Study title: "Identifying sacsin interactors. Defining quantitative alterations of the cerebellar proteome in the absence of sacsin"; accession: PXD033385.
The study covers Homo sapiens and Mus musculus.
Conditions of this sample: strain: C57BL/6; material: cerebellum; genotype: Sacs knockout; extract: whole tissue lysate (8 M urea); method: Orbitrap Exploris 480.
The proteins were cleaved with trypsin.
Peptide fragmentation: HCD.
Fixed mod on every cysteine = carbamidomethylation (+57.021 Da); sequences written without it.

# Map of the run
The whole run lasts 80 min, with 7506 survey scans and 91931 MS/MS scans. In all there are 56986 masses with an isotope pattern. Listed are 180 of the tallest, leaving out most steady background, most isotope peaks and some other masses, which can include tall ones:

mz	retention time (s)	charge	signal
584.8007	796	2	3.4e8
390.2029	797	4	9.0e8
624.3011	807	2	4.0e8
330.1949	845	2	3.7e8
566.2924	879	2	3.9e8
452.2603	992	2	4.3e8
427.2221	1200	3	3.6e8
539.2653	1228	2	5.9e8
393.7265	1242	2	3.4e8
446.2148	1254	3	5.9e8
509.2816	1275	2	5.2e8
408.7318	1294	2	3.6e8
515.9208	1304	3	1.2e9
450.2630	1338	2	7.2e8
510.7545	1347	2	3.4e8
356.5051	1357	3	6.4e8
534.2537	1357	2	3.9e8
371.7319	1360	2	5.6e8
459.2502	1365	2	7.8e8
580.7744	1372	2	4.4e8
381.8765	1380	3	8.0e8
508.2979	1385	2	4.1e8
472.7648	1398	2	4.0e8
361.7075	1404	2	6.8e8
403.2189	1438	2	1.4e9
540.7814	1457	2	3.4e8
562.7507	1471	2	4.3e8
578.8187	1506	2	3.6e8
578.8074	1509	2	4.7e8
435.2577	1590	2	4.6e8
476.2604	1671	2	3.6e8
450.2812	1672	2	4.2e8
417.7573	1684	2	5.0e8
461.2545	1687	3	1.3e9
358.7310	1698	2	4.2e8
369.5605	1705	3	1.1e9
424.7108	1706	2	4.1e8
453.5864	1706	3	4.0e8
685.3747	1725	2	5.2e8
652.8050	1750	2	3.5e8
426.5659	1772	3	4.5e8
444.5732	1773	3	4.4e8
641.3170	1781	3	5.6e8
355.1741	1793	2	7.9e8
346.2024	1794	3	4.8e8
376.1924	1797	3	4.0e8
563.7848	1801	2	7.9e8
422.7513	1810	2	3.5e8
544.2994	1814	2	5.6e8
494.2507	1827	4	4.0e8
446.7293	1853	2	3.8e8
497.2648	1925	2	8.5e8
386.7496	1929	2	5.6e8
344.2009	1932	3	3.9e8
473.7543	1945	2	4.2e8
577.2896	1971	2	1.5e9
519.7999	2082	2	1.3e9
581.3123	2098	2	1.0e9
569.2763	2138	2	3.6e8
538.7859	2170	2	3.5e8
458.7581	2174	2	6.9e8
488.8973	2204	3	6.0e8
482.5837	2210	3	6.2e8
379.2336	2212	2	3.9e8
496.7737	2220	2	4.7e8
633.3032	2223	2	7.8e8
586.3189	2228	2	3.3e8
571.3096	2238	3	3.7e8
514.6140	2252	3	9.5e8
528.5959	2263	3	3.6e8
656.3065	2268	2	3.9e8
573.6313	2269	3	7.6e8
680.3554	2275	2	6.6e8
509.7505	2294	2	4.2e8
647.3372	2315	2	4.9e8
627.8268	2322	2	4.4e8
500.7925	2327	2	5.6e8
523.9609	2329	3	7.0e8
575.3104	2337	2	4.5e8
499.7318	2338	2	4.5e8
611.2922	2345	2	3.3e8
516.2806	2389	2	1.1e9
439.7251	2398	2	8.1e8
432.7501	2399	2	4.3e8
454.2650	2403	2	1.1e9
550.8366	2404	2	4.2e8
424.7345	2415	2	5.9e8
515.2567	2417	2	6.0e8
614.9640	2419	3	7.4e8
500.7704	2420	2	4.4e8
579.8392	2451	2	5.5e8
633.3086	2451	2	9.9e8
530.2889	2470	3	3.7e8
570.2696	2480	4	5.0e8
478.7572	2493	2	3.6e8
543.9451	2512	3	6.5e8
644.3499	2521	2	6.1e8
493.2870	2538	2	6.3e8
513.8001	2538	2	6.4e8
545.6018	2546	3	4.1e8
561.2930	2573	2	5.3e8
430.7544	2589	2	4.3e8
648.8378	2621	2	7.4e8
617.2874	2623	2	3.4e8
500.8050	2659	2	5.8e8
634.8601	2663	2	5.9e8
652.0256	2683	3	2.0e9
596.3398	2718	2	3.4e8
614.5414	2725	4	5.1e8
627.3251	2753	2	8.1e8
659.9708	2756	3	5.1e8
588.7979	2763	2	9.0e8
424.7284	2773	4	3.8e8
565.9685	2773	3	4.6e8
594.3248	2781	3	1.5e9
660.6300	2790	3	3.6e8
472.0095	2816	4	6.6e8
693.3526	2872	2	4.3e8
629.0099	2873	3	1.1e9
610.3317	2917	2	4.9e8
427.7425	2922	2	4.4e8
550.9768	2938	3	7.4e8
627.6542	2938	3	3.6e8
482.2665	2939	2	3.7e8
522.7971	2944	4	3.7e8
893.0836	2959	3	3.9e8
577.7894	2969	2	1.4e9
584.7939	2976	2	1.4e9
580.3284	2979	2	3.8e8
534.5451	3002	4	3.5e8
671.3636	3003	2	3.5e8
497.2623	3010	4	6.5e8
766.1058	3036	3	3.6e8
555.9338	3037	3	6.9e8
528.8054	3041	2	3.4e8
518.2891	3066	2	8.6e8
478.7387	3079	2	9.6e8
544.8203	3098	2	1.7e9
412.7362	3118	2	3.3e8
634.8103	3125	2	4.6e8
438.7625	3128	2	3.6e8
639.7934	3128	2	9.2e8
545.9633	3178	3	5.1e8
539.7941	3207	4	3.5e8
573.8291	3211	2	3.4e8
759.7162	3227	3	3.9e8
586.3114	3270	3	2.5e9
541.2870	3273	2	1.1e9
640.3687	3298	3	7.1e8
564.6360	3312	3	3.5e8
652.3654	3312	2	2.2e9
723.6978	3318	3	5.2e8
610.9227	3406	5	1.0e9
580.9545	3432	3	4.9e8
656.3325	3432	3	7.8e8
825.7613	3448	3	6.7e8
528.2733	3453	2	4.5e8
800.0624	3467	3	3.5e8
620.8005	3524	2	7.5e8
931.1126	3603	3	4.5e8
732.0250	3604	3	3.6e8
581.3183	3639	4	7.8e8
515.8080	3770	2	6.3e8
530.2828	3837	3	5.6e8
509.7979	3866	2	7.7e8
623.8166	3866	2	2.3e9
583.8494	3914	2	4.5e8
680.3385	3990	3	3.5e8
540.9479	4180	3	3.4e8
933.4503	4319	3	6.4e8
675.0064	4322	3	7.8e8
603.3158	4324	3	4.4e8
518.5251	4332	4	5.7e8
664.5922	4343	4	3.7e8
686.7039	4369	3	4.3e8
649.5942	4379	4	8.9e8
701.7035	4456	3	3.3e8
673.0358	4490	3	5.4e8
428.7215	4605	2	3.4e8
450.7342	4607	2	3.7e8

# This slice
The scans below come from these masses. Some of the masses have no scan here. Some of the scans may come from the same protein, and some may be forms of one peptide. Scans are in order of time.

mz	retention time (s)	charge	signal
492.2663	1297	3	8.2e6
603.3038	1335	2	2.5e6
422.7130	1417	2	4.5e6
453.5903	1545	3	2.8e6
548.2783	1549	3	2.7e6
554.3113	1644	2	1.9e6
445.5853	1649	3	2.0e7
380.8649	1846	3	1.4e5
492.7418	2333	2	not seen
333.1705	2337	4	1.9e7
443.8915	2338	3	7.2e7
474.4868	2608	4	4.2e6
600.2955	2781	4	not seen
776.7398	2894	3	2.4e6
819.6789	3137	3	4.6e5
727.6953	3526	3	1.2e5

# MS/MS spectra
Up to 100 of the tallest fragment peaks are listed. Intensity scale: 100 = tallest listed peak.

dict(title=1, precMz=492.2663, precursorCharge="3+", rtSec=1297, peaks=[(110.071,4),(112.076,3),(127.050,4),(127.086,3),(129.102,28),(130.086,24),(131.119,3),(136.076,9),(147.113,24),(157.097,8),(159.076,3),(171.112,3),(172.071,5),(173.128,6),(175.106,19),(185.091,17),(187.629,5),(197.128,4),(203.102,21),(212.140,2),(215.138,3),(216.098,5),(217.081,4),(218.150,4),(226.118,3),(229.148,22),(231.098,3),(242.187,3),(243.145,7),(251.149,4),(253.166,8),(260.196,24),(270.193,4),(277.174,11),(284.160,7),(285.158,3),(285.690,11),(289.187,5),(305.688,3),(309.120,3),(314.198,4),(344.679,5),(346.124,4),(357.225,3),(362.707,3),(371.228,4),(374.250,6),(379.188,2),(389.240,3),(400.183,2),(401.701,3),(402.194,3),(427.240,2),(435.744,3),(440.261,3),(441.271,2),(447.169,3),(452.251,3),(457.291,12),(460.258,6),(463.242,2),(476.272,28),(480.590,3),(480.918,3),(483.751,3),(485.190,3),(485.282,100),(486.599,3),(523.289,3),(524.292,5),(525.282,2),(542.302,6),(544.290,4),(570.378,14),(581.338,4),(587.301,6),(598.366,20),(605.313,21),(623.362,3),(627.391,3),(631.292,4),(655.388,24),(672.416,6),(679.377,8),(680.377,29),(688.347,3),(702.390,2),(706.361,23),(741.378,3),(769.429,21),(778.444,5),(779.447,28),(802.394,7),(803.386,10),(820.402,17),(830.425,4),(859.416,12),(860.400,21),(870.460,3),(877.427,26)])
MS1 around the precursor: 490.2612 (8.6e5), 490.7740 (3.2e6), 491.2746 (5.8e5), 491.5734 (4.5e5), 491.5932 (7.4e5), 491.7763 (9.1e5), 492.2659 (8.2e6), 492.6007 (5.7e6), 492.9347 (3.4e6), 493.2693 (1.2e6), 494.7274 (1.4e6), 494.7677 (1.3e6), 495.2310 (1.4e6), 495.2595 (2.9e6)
Peak labels:
147.113 → y(1) +K
260.196 → y(2) +L
389.240 → y(3) +E
476.272 → y(4) +S
605.313 → y(5) +E
706.361 → y(6) +T
820.402 → y(7) +N
877.427 → y(8) +G
270.193 → b(2) +IR
357.225 → b(3) +S
485.282 → b(4) +Q
243.145 → b(4)++
598.366 → b(5) +I
655.388 → b(6) +G
769.429 → b(7) +N
435.744 → b(8)++ +T
129.102 → y(1)-H2O
130.086 → y(1)-NH3
242.187 → y(2)-H2O
371.228 → y(3)-H2O
587.301 → y(5)-H2O
688.347 → y(6)-H2O
344.679 → y(6)-H2O++
802.394 → y(7)-H2O
401.701 → y(7)-H2O++
402.194 → y(7)-NH3++
859.416 → y(8)-H2O
860.400 → y(8)-NH3
253.166 → b(2)-NH3
127.086 → b(2)-NH3++
581.338 → b(5)-NH3
457.291 → a(4)
627.391 → a(6)
171.112 → int. IG
172.071 → int. GN
203.102 → int. TE-CO
216.098 → int. SQ
217.081 → int. ES
231.098 → int. TE
285.158 → int. IGN
346.124 → int. ESE
447.169 → int. TESE
Top candidate: IRSQIGNTESELK [99%]

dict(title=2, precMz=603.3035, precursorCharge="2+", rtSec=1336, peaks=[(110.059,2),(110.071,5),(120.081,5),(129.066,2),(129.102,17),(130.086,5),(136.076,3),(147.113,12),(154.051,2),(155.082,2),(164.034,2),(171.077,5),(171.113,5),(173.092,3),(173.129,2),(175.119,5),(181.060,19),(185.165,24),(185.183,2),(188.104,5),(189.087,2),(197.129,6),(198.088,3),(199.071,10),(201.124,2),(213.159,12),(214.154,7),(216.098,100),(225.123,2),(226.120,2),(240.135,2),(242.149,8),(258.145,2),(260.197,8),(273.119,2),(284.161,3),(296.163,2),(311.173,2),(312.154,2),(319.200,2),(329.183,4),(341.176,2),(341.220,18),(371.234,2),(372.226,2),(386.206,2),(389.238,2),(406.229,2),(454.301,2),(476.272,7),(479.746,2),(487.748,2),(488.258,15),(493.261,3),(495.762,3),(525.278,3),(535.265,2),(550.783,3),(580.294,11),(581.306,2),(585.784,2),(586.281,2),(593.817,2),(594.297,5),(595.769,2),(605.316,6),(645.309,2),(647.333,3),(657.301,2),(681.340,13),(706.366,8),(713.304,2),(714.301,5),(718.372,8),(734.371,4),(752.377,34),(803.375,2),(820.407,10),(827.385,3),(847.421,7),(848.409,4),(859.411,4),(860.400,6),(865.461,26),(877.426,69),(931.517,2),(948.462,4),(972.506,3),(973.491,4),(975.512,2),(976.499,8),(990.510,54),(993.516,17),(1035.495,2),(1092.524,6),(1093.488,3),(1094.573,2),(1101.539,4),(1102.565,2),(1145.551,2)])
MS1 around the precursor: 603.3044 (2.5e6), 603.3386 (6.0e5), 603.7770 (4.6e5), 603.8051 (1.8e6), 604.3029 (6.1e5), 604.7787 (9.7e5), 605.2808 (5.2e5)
Against scan 1, this peptide measures about 269.18 Da lighter. Recurring here: that scan's y(1), y(2), y(3), y(4), y(5), y(6), y(7) and y(8). Moved by the same mass: that scan's b(4) to 216.098 (b(2) here), b(5) to 329.183 (b(3) here), b(6) to 386.206 (b(4) here).
Peak labels:
147.113 → y(1) +K
260.197 → y(2) +L
389.238 → y(3) +E
476.272 → y(4) +S
605.316 → y(5) +E
706.366 → y(6) +T
820.407 → y(7) +N
877.426 → y(8) +G
990.510 → y(9) +I
495.762 → y(9)++
216.098 → b(2) +SQ
329.183 → b(3) +I
386.206 → b(4) +G
129.102 → y(1)-H2O
130.086 → y(1)-NH3
371.234 → y(3)-H2O
803.375 → y(7)-NH3
859.411 → y(8)-H2O
860.400 → y(8)-NH3
972.506 → y(9)-H2O
973.491 → y(9)-NH3
1101.539 → y(10)-NH3
550.783 → y(10)-H2O++
198.088 → b(2)-H2O
199.071 → b(2)-NH3
311.173 → b(3)-H2O
312.154 → b(3)-NH3
713.304 → b(7)-NH3
188.104 → a(2)
594.297 → p-H2O++
171.113 → int. IG
214.154 → int. QI-CO
242.149 → int. QI
273.119 → int. GNT
Top candidate: SQIGNTESELK [99%]

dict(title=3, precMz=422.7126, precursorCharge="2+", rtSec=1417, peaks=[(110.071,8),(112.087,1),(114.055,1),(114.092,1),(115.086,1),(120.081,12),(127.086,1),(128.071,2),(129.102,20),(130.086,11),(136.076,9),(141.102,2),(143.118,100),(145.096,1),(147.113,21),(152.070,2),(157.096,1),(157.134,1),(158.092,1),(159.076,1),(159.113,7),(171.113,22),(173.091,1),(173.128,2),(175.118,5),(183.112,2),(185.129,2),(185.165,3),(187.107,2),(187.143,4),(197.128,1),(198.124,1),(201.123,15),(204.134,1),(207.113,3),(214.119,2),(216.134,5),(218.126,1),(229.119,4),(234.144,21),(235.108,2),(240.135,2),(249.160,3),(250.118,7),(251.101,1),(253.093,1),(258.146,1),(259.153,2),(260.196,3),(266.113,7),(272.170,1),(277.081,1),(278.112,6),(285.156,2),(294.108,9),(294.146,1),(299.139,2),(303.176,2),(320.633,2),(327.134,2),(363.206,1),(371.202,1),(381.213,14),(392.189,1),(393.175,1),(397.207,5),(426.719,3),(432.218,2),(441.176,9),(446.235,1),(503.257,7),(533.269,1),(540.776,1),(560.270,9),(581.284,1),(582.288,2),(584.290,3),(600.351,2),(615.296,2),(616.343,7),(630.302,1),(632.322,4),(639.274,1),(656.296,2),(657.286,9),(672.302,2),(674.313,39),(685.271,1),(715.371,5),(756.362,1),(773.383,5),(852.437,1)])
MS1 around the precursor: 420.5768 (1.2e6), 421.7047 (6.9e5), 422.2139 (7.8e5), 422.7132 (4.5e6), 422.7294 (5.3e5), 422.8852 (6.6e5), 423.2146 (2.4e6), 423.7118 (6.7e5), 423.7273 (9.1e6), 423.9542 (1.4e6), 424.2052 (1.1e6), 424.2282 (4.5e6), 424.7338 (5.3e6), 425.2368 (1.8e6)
Peak labels:
175.118 → y(1) +R
303.176 → y(2) +Q
432.218 → y(3) +E
560.270 → y(4) +Q
674.313 → y(5) +N
773.383 → y(6) +V
171.113 → b(2) +AV
285.156 → b(3) +N
158.092 → y(1)-NH3
657.286 → y(5)-NH3
756.362 → y(6)-NH3
143.118 → a(2)
112.087 → imm. R-NH3
Top candidate: AVNQEQR [90%]

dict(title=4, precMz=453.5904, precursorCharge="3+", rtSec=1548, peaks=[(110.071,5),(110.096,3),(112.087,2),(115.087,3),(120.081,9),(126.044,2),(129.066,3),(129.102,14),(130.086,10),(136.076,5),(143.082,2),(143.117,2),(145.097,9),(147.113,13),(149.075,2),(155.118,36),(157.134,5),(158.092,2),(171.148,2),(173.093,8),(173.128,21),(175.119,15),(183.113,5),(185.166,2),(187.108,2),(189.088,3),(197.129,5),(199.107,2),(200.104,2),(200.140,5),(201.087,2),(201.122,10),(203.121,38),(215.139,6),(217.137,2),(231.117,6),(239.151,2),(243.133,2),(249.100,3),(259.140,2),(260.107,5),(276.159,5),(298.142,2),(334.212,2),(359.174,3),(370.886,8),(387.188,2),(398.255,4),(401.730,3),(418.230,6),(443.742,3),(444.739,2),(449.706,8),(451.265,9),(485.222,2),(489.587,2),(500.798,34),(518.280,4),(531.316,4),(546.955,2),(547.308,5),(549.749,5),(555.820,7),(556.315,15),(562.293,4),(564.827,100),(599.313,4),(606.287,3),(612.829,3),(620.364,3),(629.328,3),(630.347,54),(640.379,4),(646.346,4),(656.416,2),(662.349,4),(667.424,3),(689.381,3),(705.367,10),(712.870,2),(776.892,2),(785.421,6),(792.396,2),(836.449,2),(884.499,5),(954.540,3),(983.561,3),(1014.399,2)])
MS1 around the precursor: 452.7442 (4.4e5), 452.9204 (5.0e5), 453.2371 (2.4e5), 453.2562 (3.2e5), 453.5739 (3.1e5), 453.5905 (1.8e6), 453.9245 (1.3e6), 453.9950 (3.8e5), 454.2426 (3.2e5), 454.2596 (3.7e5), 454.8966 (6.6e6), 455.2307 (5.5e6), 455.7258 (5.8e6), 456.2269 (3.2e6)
Peak labels:
175.119 → y(1) +R
646.346 → y(5)
401.730 → y(6)++ +R
451.265 → y(7)++ +V
500.798 → y(8)++ +V
564.827 → y(9)++ +Q
630.347 → y(10)++ +M
231.117 → b(2) +VM
359.174 → b(3) +Q
158.092 → y(1)-NH3
259.140 → y(2)-NH3
629.328 → y(5)-NH3
785.421 → y(6)-NH3
884.499 → y(7)-NH3
983.561 → y(8)-NH3
555.820 → y(9)-H2O++
556.315 → y(9)-NH3++
203.121 → a(2)
197.129 → int. IT-H2O
215.139 → int. IT
260.107 → int. MQ
112.087 → imm. R-NH3
Top candidate: VMQVVREQITR [99%]

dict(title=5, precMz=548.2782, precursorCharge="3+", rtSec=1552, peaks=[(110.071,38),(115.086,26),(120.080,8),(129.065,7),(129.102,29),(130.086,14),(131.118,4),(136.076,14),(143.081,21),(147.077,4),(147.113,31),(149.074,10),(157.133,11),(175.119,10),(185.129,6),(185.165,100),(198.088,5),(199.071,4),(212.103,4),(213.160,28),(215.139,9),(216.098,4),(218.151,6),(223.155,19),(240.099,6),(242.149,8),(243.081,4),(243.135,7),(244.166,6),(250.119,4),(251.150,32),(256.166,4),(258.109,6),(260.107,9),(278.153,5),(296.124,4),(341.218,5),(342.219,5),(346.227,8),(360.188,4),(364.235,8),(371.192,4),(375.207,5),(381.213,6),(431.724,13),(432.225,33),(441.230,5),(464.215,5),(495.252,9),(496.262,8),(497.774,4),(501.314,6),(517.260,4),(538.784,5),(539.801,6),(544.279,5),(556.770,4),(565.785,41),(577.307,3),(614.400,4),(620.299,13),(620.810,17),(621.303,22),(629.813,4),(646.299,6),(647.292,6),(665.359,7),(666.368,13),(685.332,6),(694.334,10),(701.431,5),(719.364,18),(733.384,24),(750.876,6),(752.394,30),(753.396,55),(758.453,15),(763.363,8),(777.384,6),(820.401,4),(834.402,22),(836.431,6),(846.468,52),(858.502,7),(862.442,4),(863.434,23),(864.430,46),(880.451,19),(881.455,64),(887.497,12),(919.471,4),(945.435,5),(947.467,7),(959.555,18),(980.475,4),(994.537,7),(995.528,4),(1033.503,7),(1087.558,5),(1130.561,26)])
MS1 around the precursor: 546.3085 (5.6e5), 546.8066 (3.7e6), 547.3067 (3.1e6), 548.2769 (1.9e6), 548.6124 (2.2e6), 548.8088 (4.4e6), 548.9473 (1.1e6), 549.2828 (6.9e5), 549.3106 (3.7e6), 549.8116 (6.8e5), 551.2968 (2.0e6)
Peak labels:
175.119 → y(1) +R
1130.561 → y(9)
565.785 → y(9)++
629.813 → y(10)++ +Q
694.334 → y(11)++ +E
750.876 → y(12)++ +L
143.081 → b(2) +AA
256.166 → b(3) +L
752.394 → b(7)
620.810 → y(10)-H2O++
621.303 → y(10)-NH3++
685.332 → y(11)-H2O++
777.384 → y(13)-H2O++
495.252 → b(5)-H2O
115.086 → a(2)
371.192 → int. LEQ
Top candidate: AALEQE(-18.01)KESQQLMR [55%] or AALEQEKE(-18.01)SQQLMR [20%] or AALEQEKES(-18.01)QQLMR [15%]
Same sequence; the site is what is uncertain.

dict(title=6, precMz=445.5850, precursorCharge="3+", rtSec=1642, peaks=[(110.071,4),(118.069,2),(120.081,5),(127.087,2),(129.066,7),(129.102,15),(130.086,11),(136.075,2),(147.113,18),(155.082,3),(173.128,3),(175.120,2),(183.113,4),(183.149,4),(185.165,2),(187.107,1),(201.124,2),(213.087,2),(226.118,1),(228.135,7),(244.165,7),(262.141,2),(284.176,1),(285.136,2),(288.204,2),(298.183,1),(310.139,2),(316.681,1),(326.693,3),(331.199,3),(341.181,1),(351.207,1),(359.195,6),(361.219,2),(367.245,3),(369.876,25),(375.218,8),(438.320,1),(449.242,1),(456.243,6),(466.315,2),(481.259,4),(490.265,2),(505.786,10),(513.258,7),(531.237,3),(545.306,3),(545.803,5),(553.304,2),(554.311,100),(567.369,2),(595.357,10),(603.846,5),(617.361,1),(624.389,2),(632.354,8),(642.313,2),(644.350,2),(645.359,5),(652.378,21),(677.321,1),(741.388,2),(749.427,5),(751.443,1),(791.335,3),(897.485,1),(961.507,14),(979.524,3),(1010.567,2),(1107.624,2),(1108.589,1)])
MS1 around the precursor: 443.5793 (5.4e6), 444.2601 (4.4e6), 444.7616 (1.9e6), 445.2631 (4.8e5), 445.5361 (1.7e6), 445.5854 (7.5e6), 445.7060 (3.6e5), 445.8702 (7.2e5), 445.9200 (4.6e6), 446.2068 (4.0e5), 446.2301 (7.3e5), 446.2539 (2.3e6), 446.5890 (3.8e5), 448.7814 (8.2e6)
Peak labels:
147.113 → y(1) +K
262.141 → y(2) +D
359.195 → y(3) +P
456.243 → y(4) +P
513.258 → y(5) +G
642.313 → y(6) +E
741.388 → y(7) +V
897.485 → y(8) +R
449.242 → y(8)++
1010.567 → y(9) +L
505.786 → y(9)++
1107.624 → y(10) +P
554.311 → y(10)++
369.876 → y(10)+++
603.846 → y(11)++ +V
632.354 → y(12)++ +G
129.066 → b(2) +AG
228.135 → b(3) +V
129.102 → y(1)-H2O
130.086 → y(1)-NH3
341.181 → y(3)-H2O
545.306 → y(10)-H2O++
545.803 → y(10)-NH3++
127.087 → int. GP-CO
155.082 → int. GP
213.087 → int. PD
310.139 → int. PPD
367.245 → int. PLR
466.315 → int. VPLR
595.357 → int. PLRVE
652.378 → int. PLRVEG
Top candidate: AGVPLRVEGPPDK [99%]

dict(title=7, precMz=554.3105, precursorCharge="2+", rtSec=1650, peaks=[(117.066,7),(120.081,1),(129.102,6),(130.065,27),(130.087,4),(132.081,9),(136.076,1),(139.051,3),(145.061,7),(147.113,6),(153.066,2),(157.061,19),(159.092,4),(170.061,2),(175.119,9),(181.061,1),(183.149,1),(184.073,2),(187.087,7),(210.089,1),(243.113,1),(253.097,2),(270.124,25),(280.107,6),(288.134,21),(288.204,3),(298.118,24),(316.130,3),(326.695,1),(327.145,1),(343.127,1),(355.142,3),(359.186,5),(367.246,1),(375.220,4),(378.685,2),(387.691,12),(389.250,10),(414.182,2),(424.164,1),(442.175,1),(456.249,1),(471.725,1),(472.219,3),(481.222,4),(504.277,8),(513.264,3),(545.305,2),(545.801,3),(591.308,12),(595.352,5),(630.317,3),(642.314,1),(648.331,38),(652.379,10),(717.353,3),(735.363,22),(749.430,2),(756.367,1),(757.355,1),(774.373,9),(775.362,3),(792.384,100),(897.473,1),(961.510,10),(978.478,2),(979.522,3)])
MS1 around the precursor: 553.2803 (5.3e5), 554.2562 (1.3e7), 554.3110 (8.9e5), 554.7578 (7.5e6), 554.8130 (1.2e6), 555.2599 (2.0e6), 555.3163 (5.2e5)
Compared with scan 6, the neutral mass is about 227.13 Da lighter. Shared peaks include that scan's y(1), y(3), y(4), y(5), y(6) and y(8).
Peak labels:
147.113 → y(1) +K
359.186 → y(3) +PD
456.249 → y(4) +P
513.264 → y(5) +G
642.314 → y(6) +E
897.473 → y(8) +RV
367.246 → b(3) +PLR
595.352 → b(5) +VE
652.379 → b(6) +G
326.695 → b(6)++
749.430 → b(7) +P
375.220 → b(7)++
961.510 → b(9) +PD
129.102 → y(1)-H2O
130.087 → y(1)-NH3
183.149 → a(2)
545.305 → p-H2O++
545.801 → p-NH3++
Top candidate: PLRVEGPPDK [90%]

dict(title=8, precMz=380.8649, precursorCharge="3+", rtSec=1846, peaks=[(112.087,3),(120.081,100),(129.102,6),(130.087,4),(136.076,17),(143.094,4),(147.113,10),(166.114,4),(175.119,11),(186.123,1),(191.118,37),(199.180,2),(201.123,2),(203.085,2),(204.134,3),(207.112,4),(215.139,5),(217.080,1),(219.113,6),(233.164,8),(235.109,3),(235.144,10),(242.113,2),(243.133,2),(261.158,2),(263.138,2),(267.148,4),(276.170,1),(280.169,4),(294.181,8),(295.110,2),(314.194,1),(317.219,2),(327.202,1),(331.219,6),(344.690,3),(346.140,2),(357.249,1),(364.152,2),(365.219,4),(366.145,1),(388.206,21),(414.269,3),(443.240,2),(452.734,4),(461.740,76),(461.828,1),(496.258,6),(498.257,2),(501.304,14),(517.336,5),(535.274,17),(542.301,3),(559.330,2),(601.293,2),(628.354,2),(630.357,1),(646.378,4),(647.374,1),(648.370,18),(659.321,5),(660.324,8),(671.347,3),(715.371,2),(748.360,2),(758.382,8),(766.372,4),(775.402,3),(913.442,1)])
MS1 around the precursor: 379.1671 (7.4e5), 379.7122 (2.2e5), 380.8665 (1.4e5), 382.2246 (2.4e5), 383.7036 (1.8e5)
Peak labels:
175.119 → y(1) +R
331.219 → y(2) +R
166.114 → y(2)++
559.330 → y(4) +VE
280.169 → y(4)++
344.690 → y(5)++ +E
775.402 → y(6) +S
388.206 → y(6)++
461.740 → y(7)++ +F
535.274 → y(8)++ +F
219.113 → b(2) +AF
314.194 → y(2)-NH3
443.240 → y(3)-NH3
542.301 → y(4)-NH3
671.347 → y(5)-NH3
758.382 → y(6)-NH3
452.734 → y(7)-H2O++
191.118 → a(2)
207.112 → int. FS-CO
217.080 → int. SE
235.109 → int. FS
346.140 → int. FSE-H2O
364.152 → int. FSE
112.087 → imm. R-NH3
120.081 → imm. F
Top candidate: AFFSEVERR [99%]

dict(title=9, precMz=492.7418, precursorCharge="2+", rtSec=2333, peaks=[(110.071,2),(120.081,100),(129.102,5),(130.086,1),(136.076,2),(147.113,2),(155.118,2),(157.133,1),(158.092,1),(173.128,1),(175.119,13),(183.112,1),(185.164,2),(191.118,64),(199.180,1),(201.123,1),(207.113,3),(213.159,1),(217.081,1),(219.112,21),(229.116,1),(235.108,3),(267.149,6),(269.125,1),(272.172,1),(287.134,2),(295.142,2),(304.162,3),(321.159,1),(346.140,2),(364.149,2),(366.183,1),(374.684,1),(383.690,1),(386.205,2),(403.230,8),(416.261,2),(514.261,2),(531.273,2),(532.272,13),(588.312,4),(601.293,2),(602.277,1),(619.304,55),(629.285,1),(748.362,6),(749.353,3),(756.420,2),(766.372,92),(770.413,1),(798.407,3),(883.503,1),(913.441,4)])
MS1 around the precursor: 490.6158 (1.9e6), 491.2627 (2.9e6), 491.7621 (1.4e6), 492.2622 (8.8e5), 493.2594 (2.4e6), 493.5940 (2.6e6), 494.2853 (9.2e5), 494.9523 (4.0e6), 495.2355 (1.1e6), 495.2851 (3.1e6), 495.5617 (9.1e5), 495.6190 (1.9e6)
Compared with scan 8, the neutral mass is about 156.10 Da lighter. The peaks in common include that scan's b(2) and y(1). Moved by the same mass, divided by the ion's charge: scan 8's y(4) to 403.230 (y(3) here), y(6) to 619.304 (y(5) here), y(7)++ to 383.690 (y(6)++ here).
Peak labels:
175.119 → y(1) +R
304.162 → y(2) +E
403.230 → y(3) +V
532.272 → y(4) +E
619.304 → y(5) +S
766.372 → y(6) +F
383.690 → y(6)++
913.441 → y(7) +F
219.112 → b(2) +AF
366.183 → b(3) +F
158.092 → y(1)-NH3
287.134 → y(2)-NH3
386.205 → y(3)-NH3
514.261 → y(4)-H2O
601.293 → y(5)-H2O
602.277 → y(5)-NH3
748.362 → y(6)-H2O
749.353 → y(6)-NH3
374.684 → y(6)-H2O++
191.118 → a(2)
201.123 → int. EV-CO
207.113 → int. FS-CO
217.081 → int. SE
229.116 → int. EV
235.108 → int. FS
267.149 → int. FF-CO
295.142 → int. FF
346.140 → int. FSE-H2O
364.149 → int. FSE
120.081 → imm. F
Top candidate: AFFSEVER [99%]

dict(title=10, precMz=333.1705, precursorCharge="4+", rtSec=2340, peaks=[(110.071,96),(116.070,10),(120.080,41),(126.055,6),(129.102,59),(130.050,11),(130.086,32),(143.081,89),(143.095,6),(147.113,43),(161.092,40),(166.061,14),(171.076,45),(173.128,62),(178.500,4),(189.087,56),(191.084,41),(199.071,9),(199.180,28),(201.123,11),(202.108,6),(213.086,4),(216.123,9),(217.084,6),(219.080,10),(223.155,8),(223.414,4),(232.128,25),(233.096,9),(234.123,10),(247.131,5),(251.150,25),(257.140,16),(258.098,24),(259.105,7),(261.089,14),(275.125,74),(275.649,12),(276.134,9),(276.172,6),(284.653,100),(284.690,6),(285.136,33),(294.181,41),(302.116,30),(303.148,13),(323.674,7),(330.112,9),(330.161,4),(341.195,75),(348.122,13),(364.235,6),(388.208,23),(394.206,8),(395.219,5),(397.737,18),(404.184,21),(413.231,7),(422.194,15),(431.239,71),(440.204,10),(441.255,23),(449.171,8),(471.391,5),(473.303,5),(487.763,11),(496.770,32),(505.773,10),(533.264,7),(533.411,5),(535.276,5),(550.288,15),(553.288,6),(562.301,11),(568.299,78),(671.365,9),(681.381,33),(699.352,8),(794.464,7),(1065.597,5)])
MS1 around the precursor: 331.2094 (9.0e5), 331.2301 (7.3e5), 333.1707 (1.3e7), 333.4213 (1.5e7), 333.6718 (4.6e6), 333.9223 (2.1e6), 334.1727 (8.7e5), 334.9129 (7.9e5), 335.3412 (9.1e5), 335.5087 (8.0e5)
Peak labels:
147.113 → y(1) +K
294.181 → y(2) +F
431.239 → y(3) +H
216.123 → y(3)++
568.299 → y(4) +H
284.653 → y(4)++
681.381 → y(5) +I
341.195 → y(5)++
794.464 → y(6) +L
397.737 → y(6)++
441.255 → y(7)++ +S
505.773 → y(8)++ +E
189.087 → b(2) +TS
449.171 → b(4) +ME
129.102 → y(1)-H2O
130.086 → y(1)-NH3
276.172 → y(2)-H2O
413.231 → y(3)-H2O
550.288 → y(4)-H2O
496.770 → y(8)-H2O++
171.076 → b(2)-H2O
302.116 → b(3)-H2O
161.092 → a(2)
173.128 → int. SL-CO
191.084 → int. SM-CO
199.071 → int. ES-H2O
201.123 → int. SL
217.084 → int. ES
219.080 → int. SM
223.155 → int. IH-CO
233.096 → int. ME-CO
247.131 → int. HH-CO
251.150 → int. IH
257.140 → int. HF-CO
261.089 → int. ME
275.125 → int. HH
285.136 → int. HF
330.112 → int. SME-H2O
348.122 → int. SME
364.235 → int. LIH
388.208 → int. IHH
422.194 → int. HHF
535.276 → int. IHHF
110.071 → imm. H
120.080 → imm. F
Top candidate: TSMESLIHHFK [99%]

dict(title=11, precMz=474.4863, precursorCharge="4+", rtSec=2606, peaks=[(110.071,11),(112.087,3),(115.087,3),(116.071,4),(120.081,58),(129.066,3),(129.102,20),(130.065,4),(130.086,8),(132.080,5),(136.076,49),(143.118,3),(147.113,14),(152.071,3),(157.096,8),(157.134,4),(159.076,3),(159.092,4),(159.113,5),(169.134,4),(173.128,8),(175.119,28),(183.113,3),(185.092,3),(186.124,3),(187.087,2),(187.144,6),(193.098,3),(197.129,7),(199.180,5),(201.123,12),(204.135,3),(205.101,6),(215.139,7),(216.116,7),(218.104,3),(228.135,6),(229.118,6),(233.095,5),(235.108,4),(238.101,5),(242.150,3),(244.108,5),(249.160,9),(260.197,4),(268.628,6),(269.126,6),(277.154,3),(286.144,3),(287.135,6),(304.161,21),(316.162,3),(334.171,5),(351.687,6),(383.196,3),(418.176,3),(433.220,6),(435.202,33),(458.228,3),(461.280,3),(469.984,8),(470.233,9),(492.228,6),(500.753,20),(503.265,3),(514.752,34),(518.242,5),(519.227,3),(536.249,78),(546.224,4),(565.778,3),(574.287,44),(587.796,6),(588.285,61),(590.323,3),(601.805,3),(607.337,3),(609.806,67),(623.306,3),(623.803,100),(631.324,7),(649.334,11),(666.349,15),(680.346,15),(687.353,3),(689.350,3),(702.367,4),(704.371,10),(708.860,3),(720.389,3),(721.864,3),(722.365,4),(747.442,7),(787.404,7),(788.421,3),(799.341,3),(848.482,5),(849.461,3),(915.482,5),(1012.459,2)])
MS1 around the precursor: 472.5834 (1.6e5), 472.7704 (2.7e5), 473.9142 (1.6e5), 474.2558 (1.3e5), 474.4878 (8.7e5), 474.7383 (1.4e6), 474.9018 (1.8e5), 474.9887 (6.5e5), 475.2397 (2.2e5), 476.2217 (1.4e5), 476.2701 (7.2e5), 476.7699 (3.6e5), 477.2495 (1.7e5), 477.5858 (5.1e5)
Peak labels:
175.119 → y(1) +R
304.161 → y(2) +E
435.202 → y(3) +M
218.104 → y(3)++
536.249 → y(4) +T
268.628 → y(4)++
649.334 → y(5) +I
702.367 → b(5)
351.687 → b(5)++
433.220 → b(6)++ +Y
514.752 → b(7)++ +Y
588.285 → b(8)++ +F
623.803 → b(9)++ +A
680.346 → b(10)++ +I
287.135 → y(2)-NH3
418.176 → y(3)-NH3
518.242 → y(4)-H2O
519.227 → y(4)-NH3
631.324 → y(5)-H2O
316.162 → y(5)-H2O++
721.864 → b(11)-H2O++
469.984 → p-H2O++++
470.233 → p-NH3++++
187.144 → int. IT-CO
197.129 → int. IT-H2O
205.101 → int. TM-CO
215.139 → int. IT
233.095 → int. TM
112.087 → imm. R-NH3
120.081 → imm. F
136.076 → imm. Y
722.365 → b(11)-H2O++ isotope
Top candidate: YPRREYYFAITMER [99%]

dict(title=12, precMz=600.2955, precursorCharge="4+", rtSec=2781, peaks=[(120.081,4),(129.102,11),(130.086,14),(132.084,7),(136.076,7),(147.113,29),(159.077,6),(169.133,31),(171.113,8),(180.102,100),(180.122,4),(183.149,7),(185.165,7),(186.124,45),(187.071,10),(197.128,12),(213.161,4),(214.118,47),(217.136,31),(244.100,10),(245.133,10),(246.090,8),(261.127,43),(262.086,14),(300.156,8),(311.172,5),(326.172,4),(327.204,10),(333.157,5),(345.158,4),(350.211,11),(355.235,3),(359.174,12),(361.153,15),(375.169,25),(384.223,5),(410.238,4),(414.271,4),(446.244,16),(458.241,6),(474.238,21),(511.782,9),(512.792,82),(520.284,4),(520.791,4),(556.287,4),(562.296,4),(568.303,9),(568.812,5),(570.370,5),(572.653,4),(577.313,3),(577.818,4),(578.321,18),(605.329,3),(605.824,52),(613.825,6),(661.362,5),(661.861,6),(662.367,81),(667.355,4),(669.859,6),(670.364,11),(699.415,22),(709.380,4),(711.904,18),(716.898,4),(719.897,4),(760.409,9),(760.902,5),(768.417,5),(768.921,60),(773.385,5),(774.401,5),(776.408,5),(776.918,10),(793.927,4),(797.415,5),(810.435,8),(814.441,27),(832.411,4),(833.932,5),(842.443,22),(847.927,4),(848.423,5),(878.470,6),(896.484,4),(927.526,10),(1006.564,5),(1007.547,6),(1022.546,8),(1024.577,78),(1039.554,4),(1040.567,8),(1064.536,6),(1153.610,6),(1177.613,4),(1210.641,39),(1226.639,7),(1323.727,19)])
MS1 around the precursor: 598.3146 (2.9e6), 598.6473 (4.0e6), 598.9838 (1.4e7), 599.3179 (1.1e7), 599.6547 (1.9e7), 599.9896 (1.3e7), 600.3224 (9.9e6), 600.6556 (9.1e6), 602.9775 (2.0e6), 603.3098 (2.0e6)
Peak labels: nothing assigned
Top candidate: not identified
Seems to contain ions of: IM(+15.99)NVIGEPIDERGPIK, 3+, precursor 599.66. Ions: y(1) 147.113, b(2) 261.127, b(3) 375.169, y(4) 414.271, b(4) 474.238, y(5) 570.370, y(6) 699.415, b(7) 773.385, y(7) 814.441, y(8) 927.526, y(9) 1024.577, y(11) 1210.641, y(12) 1323.727

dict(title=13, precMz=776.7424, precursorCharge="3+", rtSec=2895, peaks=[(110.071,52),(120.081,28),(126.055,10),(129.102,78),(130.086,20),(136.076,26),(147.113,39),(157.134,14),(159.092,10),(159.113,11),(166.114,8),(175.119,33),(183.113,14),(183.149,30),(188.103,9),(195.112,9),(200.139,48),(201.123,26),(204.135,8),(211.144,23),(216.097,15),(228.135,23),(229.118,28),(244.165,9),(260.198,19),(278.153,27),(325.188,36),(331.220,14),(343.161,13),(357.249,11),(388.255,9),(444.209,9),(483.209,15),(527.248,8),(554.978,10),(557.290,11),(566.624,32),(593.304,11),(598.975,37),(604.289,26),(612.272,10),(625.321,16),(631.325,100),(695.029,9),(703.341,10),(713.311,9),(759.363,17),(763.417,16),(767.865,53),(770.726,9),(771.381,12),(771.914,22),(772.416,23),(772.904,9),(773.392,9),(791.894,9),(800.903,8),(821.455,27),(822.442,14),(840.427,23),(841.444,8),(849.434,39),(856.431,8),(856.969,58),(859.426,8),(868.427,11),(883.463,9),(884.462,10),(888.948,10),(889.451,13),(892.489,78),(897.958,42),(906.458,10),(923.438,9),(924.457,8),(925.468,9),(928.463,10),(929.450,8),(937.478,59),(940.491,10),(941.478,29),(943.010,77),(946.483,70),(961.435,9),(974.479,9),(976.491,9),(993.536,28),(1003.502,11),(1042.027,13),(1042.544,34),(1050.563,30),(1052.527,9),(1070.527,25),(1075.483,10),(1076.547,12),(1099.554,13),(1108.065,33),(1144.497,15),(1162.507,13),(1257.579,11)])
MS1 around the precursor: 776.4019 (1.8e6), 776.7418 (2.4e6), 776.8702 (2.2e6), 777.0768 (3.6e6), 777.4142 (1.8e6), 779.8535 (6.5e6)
Peak labels:
147.113 → y(1) +K
260.198 → y(2) +I
388.255 → y(3) +Q
771.914 → y(13)++
821.455 → y(14)++ +V
856.969 → y(15)++ +A
892.489 → y(16)++ +A
943.010 → y(17)++ +T
993.536 → y(18)++ +T
1050.563 → y(19)++ +N
1108.065 → y(20)++ +D
229.118 → b(2) +LD
343.161 → b(3) +N
444.209 → b(4) +T
129.102 → y(1)-H2O
130.086 → y(1)-NH3
1099.554 → y(20)-NH3++
527.248 → b(5)-H2O
201.123 → a(2)
772.416 → y(13)++ isotope
Top candidate: LDNTTAAVQELGRENQSLQIK [99%]

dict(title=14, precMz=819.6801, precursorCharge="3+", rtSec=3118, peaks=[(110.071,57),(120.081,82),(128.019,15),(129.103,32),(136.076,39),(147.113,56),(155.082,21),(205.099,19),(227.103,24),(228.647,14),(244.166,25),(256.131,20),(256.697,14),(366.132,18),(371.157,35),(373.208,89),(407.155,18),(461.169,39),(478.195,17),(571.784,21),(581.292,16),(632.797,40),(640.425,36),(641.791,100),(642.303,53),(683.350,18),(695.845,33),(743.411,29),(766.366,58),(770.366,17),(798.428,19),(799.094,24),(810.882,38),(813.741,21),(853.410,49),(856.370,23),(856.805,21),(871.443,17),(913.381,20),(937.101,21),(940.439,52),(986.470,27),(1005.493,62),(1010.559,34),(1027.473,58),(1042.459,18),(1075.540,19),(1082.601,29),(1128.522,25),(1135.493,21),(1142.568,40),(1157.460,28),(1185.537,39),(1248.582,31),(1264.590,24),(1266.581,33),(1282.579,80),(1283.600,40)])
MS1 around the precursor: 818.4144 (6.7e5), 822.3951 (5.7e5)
Peak labels:
581.292 → y(4)
766.366 → y(6) +GQ
853.410 → y(7) +S
940.439 → y(8) +S
1027.473 → y(9) +S
1128.522 → y(10) +T
1185.537 → y(11) +G
1282.579 → y(12) +P
641.791 → y(12)++
407.155 → b(3) +QYD
478.195 → b(4) +A
856.370 → b(8)
913.381 → b(9) +G
1264.590 → y(12)-H2O
632.797 → y(12)-H2O++
461.169 → b(4)-NH3
1157.460 → b(11)-H2O
256.131 → int. PGT
371.157 → int. DPGT
120.081 → imm. F
136.076 → imm. Y
Top candidate: QYDAYGSAGFDPGTSSSGQGYWR [99%]

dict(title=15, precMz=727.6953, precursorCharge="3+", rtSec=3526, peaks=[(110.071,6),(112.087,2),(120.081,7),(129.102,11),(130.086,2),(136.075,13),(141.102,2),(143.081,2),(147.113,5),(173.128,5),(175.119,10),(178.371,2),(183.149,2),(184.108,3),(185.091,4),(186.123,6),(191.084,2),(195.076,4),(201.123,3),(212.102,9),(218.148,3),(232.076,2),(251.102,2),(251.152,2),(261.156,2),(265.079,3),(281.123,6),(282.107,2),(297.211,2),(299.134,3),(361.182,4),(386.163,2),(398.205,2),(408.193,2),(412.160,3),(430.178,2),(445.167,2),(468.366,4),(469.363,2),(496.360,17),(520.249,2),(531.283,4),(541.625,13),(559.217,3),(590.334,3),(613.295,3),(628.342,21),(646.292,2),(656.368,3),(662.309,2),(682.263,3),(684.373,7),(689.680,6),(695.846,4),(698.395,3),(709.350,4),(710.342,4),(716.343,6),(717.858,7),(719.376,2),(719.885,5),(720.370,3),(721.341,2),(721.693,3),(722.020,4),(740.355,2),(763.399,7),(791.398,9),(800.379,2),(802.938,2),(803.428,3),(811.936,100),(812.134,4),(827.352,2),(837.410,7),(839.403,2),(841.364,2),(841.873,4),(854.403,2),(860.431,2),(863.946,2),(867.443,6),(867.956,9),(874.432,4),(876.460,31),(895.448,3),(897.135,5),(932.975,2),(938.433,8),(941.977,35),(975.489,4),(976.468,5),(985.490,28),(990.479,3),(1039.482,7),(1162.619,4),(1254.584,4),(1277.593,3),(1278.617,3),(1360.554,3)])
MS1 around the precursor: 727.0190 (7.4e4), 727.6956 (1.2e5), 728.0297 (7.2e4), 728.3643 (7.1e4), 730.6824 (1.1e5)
Peak labels:
175.119 → y(1) +R
590.334 → y(10)++
684.373 → y(12)++ +ST
719.885 → y(13)++ +A
763.399 → y(14)++ +S
811.936 → y(15)++ +P
876.460 → y(16)++ +E
941.977 → y(17)++ +M
985.490 → y(18)++ +S
689.680 → y(19)+++ +P
212.102 → b(2) +NP
299.134 → b(3) +S
430.178 → b(4) +M
559.217 → b(5) +E
802.938 → y(15)-H2O++
803.428 → y(15)-NH3++
867.443 → y(16)-H2O++
932.975 → y(17)-H2O++
195.076 → b(2)-NH3
281.123 → b(3)-H2O
282.107 → b(3)-NH3
412.160 → b(4)-H2O
184.108 → a(2)
721.693 → p-H2O+++
722.020 → p-NH3+++
173.128 → int. VT-CO
185.091 → int. PS
201.123 → int. VT
112.087 → imm. R-NH3
120.081 → imm. F
Top candidate: NPSMEPSASTPFRVTGFLSR [90%]

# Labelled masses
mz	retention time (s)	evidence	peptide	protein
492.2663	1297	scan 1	IRSQIGNTESELK	Gdap1
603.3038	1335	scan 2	SQIGNTESELK	Gdap1
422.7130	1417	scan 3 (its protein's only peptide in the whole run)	AVNQEQR	Kif20b (rests on one peptide)
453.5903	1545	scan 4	VMQVVREQITR	Elmo2
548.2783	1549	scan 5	AALEQE(-18.01)KESQQLMR (site uncertain)	Eea1
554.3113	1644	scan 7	PLRVEGPPDK	Gdap1
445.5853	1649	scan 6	AGVPLRVEGPPDK	Gdap1
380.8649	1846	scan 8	AFFSEVERR	Pa2g4
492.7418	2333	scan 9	AFFSEVER	Pa2g4
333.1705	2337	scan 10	TSMESLIHHFK	Ndufs2
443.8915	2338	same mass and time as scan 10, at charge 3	TSMESLIHHFK	Ndufs2
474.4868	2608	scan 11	YPRREYYFAITMER	Sucla2
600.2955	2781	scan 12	unassigned	-
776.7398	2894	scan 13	LDNTTAAVQELGRENQSLQIK	Eea1
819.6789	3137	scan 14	QYDAYGSAGFDPGTSSSGQGYWR	Dnaja3
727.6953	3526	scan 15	NPSMEPSASTPFRVTGFLSR	Dab2ip

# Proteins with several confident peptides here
- Scans 1, 2, 6 and 7: 4 peptides of Ganglioside-induced differentiation-associated protein 1 (Gdap1, O88741). These scans cover residues 10-22 and 160-172 of its 358 residues.
- Scans 5 and 13: 2 peptides of Early endosome antigen 1 (Eea1, Q8BL66). These scans cover residues 1184-1197 and 1320-1340 of its 1411 residues.
- Scans 8 and 9: 2 peptides of Proliferation-associated protein 2G4 (Pa2g4, P50580). These scans cover residues 264-272 of its 394 residues.